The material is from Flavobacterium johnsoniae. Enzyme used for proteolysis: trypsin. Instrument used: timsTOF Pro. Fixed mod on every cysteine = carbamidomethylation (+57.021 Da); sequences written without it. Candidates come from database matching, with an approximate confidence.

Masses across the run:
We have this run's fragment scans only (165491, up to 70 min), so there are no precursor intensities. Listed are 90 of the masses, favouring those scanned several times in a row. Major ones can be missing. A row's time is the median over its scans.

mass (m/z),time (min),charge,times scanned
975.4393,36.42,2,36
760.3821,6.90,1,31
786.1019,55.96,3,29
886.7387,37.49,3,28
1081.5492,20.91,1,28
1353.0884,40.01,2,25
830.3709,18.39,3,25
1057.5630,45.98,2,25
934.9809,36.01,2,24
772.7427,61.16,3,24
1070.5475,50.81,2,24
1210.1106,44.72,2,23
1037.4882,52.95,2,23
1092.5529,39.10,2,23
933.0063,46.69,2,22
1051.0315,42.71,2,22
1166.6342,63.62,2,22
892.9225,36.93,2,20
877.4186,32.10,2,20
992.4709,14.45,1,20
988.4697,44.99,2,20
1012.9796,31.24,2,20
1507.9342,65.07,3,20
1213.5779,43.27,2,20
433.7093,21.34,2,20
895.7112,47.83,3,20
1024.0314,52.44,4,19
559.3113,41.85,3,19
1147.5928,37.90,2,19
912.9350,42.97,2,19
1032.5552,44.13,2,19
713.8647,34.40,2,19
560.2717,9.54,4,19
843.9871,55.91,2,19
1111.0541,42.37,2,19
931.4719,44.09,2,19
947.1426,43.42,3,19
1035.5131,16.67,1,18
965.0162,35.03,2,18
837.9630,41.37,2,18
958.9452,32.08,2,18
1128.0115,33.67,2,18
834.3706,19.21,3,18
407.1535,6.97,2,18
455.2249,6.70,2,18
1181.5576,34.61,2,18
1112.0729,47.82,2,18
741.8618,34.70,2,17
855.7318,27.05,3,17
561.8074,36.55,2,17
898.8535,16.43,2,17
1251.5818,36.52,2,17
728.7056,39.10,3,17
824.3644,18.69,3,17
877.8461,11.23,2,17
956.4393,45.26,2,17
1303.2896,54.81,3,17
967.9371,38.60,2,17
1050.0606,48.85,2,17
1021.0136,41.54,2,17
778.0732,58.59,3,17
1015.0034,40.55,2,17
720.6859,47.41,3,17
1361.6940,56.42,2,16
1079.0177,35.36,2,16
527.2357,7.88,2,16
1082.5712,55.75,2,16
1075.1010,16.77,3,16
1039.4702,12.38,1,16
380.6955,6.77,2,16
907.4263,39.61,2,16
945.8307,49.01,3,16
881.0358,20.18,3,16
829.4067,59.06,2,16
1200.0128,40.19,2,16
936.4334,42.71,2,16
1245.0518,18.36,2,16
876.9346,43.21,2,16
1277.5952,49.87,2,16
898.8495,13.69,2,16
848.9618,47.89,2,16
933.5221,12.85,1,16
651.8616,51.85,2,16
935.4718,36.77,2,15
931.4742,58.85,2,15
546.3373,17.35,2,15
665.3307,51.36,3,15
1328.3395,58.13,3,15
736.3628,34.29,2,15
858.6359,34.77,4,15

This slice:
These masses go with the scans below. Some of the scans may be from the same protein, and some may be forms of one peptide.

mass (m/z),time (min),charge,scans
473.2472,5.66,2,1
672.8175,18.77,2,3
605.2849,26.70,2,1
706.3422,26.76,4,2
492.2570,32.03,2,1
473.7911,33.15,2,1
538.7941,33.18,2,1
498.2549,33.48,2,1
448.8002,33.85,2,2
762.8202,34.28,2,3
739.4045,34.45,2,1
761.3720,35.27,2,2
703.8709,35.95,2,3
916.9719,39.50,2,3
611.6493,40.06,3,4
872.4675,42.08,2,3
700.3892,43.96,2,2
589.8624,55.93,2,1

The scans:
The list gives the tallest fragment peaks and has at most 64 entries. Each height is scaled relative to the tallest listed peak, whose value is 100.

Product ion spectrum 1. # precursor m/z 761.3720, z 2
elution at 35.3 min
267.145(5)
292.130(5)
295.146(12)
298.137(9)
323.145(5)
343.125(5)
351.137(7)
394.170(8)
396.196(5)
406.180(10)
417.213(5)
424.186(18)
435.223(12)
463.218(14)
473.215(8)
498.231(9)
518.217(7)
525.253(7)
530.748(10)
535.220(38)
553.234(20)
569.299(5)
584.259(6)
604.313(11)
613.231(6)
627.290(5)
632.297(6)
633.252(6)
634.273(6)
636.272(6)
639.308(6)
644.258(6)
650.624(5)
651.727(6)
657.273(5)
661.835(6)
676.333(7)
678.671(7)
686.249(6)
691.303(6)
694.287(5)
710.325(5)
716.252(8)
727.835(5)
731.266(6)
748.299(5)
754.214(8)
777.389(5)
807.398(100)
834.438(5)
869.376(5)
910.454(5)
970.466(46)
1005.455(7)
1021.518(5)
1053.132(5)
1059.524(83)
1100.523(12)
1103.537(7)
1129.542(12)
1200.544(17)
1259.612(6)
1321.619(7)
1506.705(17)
Interpretation: ISDFPEEVEISEK, 90%
Explained peaks: 298.14 -> b3-H2O, 417.21 -> y7 2+, 435.22 -> a4, 463.22 -> b4, 473.22 -> y8-NH3 2+, 1059.52 -> y9, 1321.62 -> y11

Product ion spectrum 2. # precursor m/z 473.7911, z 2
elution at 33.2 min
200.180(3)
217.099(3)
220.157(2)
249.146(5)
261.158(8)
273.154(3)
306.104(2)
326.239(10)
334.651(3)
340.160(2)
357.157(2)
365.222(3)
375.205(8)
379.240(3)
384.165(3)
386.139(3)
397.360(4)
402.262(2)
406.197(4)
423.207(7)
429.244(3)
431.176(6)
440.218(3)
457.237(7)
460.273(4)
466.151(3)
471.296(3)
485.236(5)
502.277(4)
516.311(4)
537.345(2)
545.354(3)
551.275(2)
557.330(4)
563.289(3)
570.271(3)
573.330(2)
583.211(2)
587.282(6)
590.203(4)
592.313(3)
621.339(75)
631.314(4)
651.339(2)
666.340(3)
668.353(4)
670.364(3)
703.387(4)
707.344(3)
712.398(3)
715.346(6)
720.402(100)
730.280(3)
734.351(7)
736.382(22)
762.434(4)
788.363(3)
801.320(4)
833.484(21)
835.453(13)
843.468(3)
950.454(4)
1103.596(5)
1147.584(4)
Interpretation: ILVFVNNK, 99%
Explained peaks: 261.16 -> y2, 326.24 -> b3, 375.21 -> y3, 457.24 -> y4-NH3, 621.34 -> y5, 703.39 -> y6-NH3, 720.40 -> y6, 833.48 -> y7

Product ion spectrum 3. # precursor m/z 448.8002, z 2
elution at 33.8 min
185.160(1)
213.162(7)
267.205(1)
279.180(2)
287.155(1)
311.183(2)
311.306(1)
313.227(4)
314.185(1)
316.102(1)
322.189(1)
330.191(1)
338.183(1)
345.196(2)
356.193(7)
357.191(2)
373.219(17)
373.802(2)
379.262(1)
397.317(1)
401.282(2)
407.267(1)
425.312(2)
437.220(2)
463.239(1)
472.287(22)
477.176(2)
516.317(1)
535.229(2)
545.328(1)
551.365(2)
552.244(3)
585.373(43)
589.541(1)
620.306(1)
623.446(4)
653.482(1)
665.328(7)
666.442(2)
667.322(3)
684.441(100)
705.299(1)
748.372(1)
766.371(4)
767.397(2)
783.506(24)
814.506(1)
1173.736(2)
Interpretation: IVVLVPTR, 99%
Explained peaks: 213.16 -> b2, 356.19 -> y3-NH3, 373.22 -> y3, 397.32 -> a4, 425.31 -> b4, 472.29 -> y4, 585.37 -> y5, 684.44 -> y6, 783.51 -> y7

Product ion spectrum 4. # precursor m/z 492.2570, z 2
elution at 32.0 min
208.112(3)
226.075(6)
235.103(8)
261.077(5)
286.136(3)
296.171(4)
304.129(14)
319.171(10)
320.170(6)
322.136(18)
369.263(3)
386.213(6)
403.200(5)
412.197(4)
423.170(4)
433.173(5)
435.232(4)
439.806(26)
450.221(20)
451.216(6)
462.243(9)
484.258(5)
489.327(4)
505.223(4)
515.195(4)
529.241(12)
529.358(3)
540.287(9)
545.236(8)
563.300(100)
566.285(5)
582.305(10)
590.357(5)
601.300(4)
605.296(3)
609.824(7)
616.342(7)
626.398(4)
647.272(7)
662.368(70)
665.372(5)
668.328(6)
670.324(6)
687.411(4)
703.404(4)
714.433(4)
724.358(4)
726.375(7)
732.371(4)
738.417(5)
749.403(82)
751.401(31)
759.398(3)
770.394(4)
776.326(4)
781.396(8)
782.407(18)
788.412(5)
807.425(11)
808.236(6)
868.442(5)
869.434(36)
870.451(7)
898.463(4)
Interpretation: SFSVIMSGR, 99%
Explained peaks: 304.13 -> b3-H2O, 319.17 -> y3, 322.14 -> b3, 403.20 -> b4-H2O, 450.22 -> y4, 563.30 -> y5, 662.37 -> y6, 732.37 -> y7-NH3, 749.40 -> y7

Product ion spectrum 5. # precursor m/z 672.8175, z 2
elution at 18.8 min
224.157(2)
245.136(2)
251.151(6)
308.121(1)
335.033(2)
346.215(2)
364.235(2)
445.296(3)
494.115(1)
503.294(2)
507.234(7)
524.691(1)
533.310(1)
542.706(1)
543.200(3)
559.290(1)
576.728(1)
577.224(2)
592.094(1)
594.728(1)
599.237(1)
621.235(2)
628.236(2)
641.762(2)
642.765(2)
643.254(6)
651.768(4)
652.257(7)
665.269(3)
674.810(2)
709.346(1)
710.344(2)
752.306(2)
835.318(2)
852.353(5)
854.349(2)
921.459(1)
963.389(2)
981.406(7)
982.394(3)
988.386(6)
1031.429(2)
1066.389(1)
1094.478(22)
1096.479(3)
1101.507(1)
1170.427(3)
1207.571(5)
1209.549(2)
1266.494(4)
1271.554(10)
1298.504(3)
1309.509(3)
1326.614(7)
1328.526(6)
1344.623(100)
Interpretation: HLLETDESMNR, 99%
Explained peaks: 251.15 -> b2, 364.24 -> b3, 507.23 -> y4, 709.35 -> b6, 835.32 -> y7-NH3, 852.35 -> y7, 963.39 -> y8-H2O, 981.41 -> y8, 1094.48 -> y9, 1207.57 -> y10, 1344.62 -> parent

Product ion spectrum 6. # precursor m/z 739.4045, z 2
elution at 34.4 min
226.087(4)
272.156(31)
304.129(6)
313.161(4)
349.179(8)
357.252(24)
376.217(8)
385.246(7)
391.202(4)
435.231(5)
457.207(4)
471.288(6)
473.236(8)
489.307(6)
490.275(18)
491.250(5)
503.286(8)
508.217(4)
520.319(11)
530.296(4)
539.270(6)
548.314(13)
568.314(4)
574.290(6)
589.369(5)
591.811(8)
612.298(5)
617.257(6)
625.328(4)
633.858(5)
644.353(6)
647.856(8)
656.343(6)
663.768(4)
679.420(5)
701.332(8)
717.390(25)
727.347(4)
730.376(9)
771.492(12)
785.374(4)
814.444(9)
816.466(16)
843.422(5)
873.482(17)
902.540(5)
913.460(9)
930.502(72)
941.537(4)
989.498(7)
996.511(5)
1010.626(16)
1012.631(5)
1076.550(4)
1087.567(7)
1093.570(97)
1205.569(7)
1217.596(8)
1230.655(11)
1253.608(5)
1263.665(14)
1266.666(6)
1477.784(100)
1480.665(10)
Interpretation: TLGIYGGVNINTQK, 99%
Explained peaks: 272.16 -> b3, 357.25 -> a4, 376.22 -> y3, 385.25 -> b4, 391.20 -> int GIYG, 473.24 -> y4-NH3, 530.30 -> b5-H2O, 548.31 -> b5, 644.35 -> b7-H2O, 717.39 -> y6, 816.47 -> y7, 873.48 -> y8, 913.46 -> y9-NH3, 930.50 -> y9, 1076.55 -> y10-NH3, 1093.57 -> y10, 1263.67 -> y12

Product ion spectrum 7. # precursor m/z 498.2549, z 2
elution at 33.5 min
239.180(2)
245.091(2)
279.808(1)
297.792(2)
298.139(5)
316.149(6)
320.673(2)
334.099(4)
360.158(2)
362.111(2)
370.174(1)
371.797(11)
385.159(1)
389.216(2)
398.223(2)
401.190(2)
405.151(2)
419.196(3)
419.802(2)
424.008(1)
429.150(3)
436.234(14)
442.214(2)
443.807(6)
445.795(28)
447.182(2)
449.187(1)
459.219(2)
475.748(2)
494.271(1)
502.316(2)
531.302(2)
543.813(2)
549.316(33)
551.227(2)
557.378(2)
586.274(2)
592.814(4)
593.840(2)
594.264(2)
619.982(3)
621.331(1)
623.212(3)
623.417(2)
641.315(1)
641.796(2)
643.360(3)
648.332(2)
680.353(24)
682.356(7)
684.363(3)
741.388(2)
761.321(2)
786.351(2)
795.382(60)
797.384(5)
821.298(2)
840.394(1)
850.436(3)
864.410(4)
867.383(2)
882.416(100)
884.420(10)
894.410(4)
Interpretation: ISDMLFNR, 99%
Explained peaks: 298.14 -> b3-H2O, 316.15 -> b3, 360.16 -> int DML, 419.20 -> y3-NH3, 436.23 -> y3, 447.18 -> b4, 531.30 -> y4-H2O, 549.32 -> y4, 680.35 -> y5, 795.38 -> y6, 864.41 -> y7-H2O, 882.42 -> y7

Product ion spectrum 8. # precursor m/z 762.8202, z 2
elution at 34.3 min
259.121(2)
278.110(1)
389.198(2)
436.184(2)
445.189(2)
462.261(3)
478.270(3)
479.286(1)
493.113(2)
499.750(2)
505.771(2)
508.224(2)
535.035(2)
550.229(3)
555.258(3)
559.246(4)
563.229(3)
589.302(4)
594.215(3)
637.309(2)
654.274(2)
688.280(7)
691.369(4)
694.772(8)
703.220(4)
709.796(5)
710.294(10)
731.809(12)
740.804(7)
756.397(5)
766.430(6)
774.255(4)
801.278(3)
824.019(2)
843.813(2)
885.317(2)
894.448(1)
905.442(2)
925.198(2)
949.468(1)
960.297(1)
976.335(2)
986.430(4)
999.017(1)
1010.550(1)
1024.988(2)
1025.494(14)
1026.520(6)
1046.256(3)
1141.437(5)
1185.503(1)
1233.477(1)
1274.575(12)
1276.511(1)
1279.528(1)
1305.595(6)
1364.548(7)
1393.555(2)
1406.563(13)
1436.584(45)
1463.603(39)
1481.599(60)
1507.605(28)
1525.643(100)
Interpretation: not identified

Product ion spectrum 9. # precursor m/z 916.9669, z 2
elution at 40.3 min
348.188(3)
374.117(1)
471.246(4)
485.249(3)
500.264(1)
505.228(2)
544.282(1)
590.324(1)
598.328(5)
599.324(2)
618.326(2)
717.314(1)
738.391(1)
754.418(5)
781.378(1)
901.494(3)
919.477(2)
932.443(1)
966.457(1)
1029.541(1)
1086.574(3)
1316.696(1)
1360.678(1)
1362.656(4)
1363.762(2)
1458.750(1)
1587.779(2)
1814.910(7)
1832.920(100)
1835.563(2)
Interpretation: IDELFEGQFGVIHSNK, 99%
Explained peaks: 348.19 -> y3, 471.25 -> b4, 485.25 -> y4, 505.23 -> int DELF, 598.33 -> y5, 738.39 -> y13 2+, 754.42 -> y7, 901.49 -> y8, 932.44 -> b8, 1029.54 -> y9, 1086.57 -> y10, 1362.66 -> y12, 1458.75 -> y13-NH3, 1587.78 -> y14-NH3, 1832.92 -> parent

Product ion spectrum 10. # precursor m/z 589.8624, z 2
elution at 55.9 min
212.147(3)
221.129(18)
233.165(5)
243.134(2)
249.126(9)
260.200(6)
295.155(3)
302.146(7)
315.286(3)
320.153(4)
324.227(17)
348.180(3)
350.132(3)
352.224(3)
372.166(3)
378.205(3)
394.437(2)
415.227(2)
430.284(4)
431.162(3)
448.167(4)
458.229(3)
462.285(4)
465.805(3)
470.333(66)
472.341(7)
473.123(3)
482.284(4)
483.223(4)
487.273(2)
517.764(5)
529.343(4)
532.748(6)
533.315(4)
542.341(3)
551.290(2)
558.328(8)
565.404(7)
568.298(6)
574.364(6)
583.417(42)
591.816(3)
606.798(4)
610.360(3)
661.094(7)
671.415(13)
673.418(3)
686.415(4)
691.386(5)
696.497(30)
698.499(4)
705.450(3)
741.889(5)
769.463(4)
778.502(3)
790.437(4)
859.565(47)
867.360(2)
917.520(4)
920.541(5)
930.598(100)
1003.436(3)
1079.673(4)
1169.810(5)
Interpretation: TFAYLLPLLK, 99%
Explained peaks: 221.13 -> a2, 249.13 -> b2, 260.20 -> y2, 302.15 -> b3-H2O, 324.23 -> int LLP, 430.28 -> y7 2+, 465.81 -> y8 2+, 470.33 -> y4, 483.22 -> b4, 583.42 -> y5, 691.39 -> b6-H2O, 696.50 -> y6, 859.57 -> y7, 930.60 -> y8

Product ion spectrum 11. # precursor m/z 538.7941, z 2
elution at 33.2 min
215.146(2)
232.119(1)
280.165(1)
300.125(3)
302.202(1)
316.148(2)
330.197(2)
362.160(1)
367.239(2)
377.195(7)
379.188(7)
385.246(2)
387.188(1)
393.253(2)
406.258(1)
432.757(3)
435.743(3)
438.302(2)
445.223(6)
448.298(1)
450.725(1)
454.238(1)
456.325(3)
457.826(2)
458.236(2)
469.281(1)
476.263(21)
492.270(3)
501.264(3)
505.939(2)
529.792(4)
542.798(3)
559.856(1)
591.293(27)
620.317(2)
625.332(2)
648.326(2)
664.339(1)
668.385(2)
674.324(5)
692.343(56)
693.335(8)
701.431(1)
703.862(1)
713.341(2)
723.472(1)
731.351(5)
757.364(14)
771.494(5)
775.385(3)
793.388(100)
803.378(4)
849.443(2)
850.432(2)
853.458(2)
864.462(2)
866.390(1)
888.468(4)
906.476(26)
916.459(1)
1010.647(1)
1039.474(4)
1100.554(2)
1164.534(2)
Interpretation: GLITTDVMAR, 99%
Explained peaks: 367.24 -> b4-H2O, 377.20 -> y3, 385.25 -> b4, 445.22 -> y8-NH3 2+, 476.26 -> y4, 529.79 -> parent-H2O 2+, 591.29 -> y5, 674.32 -> y6-H2O, 692.34 -> y6, 775.39 -> y7-H2O, 793.39 -> y7, 888.47 -> y8-H2O, 906.48 -> y8

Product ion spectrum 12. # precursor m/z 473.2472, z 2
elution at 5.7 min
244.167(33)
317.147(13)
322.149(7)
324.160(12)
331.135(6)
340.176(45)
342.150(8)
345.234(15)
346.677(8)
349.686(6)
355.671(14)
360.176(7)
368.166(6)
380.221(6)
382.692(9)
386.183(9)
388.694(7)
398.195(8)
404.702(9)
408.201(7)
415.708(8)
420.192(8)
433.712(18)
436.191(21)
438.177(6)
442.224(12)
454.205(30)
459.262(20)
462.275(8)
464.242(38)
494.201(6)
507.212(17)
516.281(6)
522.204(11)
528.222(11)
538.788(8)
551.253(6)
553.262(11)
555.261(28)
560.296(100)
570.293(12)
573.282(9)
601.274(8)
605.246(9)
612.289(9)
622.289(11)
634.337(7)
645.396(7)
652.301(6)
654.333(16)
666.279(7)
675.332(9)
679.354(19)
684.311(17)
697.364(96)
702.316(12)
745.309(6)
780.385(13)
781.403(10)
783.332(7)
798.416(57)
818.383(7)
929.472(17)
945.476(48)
Interpretation: FTHTNTPK, 99%
Explained peaks: 244.17 -> y2, 317.15 -> int TNT, 340.18 -> y6-H2O 2+, 368.17 -> b3-H2O, 386.18 -> b3, 442.22 -> y4-NH3, 454.21 -> int THTN, 459.26 -> y4, 464.24 -> parent-H2O 2+, 560.30 -> y5, 573.28 -> a5, 601.27 -> b5, 679.35 -> y6-H2O, 684.31 -> b6-H2O, 697.36 -> y6, 702.32 -> b6, 780.39 -> y7-H2O, 798.42 -> y7, 945.48 -> parent

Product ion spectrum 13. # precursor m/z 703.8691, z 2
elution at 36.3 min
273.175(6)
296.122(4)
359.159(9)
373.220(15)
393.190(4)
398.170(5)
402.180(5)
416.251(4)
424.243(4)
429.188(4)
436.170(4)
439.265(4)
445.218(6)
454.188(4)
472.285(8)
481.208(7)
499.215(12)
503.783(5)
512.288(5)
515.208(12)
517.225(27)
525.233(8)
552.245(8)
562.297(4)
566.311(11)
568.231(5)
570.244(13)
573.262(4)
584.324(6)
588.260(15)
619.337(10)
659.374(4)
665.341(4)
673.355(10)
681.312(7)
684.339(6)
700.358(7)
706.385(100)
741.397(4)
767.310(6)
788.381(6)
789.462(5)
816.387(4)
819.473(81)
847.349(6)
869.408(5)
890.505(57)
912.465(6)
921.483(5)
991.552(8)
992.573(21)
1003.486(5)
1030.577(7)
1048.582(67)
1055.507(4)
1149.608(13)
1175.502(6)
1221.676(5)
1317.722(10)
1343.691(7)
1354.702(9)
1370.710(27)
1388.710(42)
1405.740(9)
Interpretation: ADATGTAISFVTPR, 99%
Explained peaks: 359.16 -> b4, 373.22 -> y3, 398.17 -> b5-H2O, 472.29 -> y4, 499.22 -> b6-H2O, 517.23 -> b6, 566.31 -> y11-H2O 2+, 570.24 -> b7-H2O, 588.26 -> b7, 706.39 -> y6, 788.38 -> b9, 819.47 -> y7, 890.51 -> y8, 991.55 -> y9, 1030.58 -> y10-H2O, 1048.58 -> y10, 1149.61 -> y11

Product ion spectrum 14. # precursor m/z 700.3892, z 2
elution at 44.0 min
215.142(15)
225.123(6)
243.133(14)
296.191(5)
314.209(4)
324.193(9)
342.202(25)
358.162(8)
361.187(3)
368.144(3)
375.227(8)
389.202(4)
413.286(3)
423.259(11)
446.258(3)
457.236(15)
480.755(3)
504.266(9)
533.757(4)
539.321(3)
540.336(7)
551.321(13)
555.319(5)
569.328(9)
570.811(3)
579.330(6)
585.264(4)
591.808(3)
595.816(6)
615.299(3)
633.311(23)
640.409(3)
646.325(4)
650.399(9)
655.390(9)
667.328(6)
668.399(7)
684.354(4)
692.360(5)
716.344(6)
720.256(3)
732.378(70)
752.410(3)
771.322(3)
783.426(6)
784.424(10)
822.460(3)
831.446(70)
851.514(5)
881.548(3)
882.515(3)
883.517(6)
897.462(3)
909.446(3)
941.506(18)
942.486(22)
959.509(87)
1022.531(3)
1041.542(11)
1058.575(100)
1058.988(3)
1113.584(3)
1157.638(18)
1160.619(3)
Interpretation: ELVVQVVEEVEK, 99%
Explained peaks: 215.14 -> a2, 225.12 -> b2-H2O, 243.13 -> b2, 314.21 -> a3, 324.19 -> b3-H2O, 342.20 -> b3, 358.16 -> int VEE, 375.23 -> y3, 423.26 -> b4-H2O, 504.27 -> y4, 551.32 -> b5-H2O, 569.33 -> b5, 570.81 -> y10-NH3 2+, 579.33 -> y10 2+, 615.30 -> y5-H2O, 633.31 -> y5, 668.40 -> b6, 732.38 -> y6, 831.45 -> y7, 941.51 -> y8-H2O, 942.49 -> y8-NH3, 959.51 -> y8, 1041.54 -> y9-NH3, 1058.58 -> y9, 1157.64 -> y10

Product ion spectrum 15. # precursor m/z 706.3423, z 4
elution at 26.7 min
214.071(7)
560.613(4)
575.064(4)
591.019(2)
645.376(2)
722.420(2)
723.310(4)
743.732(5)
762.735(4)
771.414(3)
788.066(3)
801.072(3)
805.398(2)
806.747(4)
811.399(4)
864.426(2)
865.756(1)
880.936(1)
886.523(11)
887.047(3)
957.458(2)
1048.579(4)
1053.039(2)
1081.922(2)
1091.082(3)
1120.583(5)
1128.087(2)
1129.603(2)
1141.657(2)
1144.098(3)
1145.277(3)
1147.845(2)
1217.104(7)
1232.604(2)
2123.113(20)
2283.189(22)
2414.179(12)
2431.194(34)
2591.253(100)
Interpretation: not identified

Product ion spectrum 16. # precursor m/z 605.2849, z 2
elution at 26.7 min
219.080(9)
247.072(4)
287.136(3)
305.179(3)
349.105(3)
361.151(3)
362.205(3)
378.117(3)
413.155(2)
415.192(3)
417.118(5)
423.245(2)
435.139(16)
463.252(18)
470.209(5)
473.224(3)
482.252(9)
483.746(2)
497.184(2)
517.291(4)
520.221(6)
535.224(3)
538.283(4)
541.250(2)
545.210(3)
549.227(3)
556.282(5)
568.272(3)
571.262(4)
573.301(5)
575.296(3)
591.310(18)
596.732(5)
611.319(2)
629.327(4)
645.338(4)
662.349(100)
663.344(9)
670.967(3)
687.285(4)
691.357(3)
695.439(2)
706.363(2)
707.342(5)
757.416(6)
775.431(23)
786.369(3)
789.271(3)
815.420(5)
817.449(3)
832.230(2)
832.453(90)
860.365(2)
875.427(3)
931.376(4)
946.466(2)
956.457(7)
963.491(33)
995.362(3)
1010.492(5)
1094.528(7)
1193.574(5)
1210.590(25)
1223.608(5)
Interpretation: DMMGIAQTGTGK, 99%
Explained peaks: 219.08 -> a2, 247.07 -> b2, 287.14 -> int QTG, 305.18 -> y3, 362.21 -> y4, 378.12 -> b3, 417.12 -> b4-H2O, 435.14 -> b4, 463.25 -> y5, 482.25 -> y10 2+, 573.30 -> y6-H2O, 591.31 -> y6, 662.35 -> y7, 757.42 -> y8-H2O, 775.43 -> y8, 815.42 -> y9-NH3, 832.45 -> y9, 946.47 -> y10-NH3, 963.49 -> y10, 1094.53 -> y11

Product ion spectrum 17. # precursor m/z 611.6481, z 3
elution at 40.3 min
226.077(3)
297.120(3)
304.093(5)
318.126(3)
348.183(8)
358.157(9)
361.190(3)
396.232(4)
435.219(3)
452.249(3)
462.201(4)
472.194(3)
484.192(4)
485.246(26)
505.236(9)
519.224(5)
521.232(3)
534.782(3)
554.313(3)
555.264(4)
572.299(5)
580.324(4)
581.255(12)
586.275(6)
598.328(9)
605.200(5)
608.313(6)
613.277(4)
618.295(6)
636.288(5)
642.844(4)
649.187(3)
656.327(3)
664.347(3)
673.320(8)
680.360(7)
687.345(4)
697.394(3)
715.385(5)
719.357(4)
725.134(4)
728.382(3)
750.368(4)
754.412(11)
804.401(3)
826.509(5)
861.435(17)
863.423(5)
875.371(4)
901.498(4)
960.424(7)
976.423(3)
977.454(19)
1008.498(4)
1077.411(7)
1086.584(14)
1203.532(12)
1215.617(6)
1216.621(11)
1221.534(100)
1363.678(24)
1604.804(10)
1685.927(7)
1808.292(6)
The same neutral mass as scan 9, in a different charge state and at about the same time. Shared peaks include that scan's y3, y4, y5, y7, y8 and y10.
Interpretation: IDELFEGQFGVIHSNK, 99%
Explained peaks: 348.18 -> y3, 358.16 -> b3, 462.20 -> int FEGQ, 485.25 -> y4, 534.78 -> y10-H2O 2+, 580.32 -> y5-H2O, 598.33 -> y5, 608.31 -> y11 2+, 673.32 -> y12-NH3 2+, 680.36 -> y6-NH3, 697.39 -> y6, 754.41 -> y7, 901.50 -> y8, 1086.58 -> y10, 1215.62 -> y11, 1604.80 -> y14

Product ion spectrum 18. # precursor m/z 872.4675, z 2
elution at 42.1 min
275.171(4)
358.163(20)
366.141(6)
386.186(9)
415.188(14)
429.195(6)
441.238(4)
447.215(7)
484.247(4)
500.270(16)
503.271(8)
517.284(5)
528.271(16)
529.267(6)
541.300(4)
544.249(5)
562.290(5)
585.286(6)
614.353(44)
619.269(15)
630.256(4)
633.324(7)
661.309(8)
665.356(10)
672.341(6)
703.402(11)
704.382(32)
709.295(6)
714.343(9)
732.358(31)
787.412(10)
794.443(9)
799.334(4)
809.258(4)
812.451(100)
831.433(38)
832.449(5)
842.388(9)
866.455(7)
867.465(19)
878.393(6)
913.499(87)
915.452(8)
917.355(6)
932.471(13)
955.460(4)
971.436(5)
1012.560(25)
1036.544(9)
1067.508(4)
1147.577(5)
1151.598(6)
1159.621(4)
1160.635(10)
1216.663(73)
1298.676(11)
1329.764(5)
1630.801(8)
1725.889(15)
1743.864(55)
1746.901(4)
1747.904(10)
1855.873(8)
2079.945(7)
Interpretation: AVDELGFVTPTPIQEK, 99%
Explained peaks: 358.16 -> int DEL, 415.19 -> b4, 500.27 -> y4-NH3, 528.27 -> b5, 585.29 -> b6, 614.35 -> y5, 714.34 -> b7-H2O, 732.36 -> b7, 787.41 -> y14 2+, 794.44 -> y7-H2O, 812.45 -> y7, 831.43 -> b8, 913.50 -> y8, 932.47 -> b9, 1012.56 -> y9, 1159.62 -> y10, 1216.66 -> y11, 1329.76 -> y12

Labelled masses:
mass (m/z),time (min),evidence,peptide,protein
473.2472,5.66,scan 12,FTHTNTPK,ATP-dependent RNA helicase RhlE (A0A1M5P2R2)
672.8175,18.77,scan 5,HLLETDESMNR,ATP-dependent RNA helicase RhlE (A0A1M5P2R2)
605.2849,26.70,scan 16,DMMGIAQTGTGK,ATP-dependent RNA helicase RhlE (A0A1M5P2R2)
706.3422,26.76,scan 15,no label,-
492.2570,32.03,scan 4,SFSVIMSGR,ATP-dependent RNA helicase RhlE (A0A1M5P2R2)
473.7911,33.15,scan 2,ILVFVNNK,ATP-dependent RNA helicase RhlE (A0A1M5P2R2)
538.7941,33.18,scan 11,GLITTDVMAR,ATP-dependent RNA helicase RhlE (A0A1M5P2R2)
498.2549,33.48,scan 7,ISDMLFNR,ATP-dependent RNA helicase RhlE (A0A1M5P2R2)
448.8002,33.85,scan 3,IVVLVPTR,ATP-dependent RNA helicase RhlE (A0A1M5P2R2)
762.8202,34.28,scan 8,no label,-
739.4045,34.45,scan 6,TLGIYGGVNINTQK,ATP-dependent RNA helicase RhlE (A0A1M5P2R2)
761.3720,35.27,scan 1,ISDFPEEVEISEK,ATP-dependent RNA helicase RhlE (A0A1M5P2R2)
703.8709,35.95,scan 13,ADATGTAISFVTPR,ATP-dependent RNA helicase RhlE (A0A1M5P2R2)
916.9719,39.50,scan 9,IDELFEGQFGVIHSNK,ATP-dependent RNA helicase RhlE (A0A1M5P2R2)
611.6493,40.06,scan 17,IDELFEGQFGVIHSNK,ATP-dependent RNA helicase RhlE (A0A1M5P2R2)
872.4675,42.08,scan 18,AVDELGFVTPTPIQEK,ATP-dependent RNA helicase RhlE (A0A1M5P2R2)
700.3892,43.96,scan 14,ELVVQVVEEVEK,ATP-dependent RNA helicase RhlE (A0A1M5P2R2)
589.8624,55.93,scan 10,TFAYLLPLLK,ATP-dependent RNA helicase RhlE (A0A1M5P2R2)

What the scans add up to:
- Scans 1, 2, 3, 4, 5, 6, 7, 9, 10, 11, 12, 13, 14, 16, 17 and 18: 15 peptides of ATP-dependent RNA helicase RhlE (SAMN05444388_105196, A0A1M5P2R2). These scans cover residues 16-62, 66-93, 102-115, 235-253, 255-278, 297-306, 338-351 and 369-381 of its 450 residues.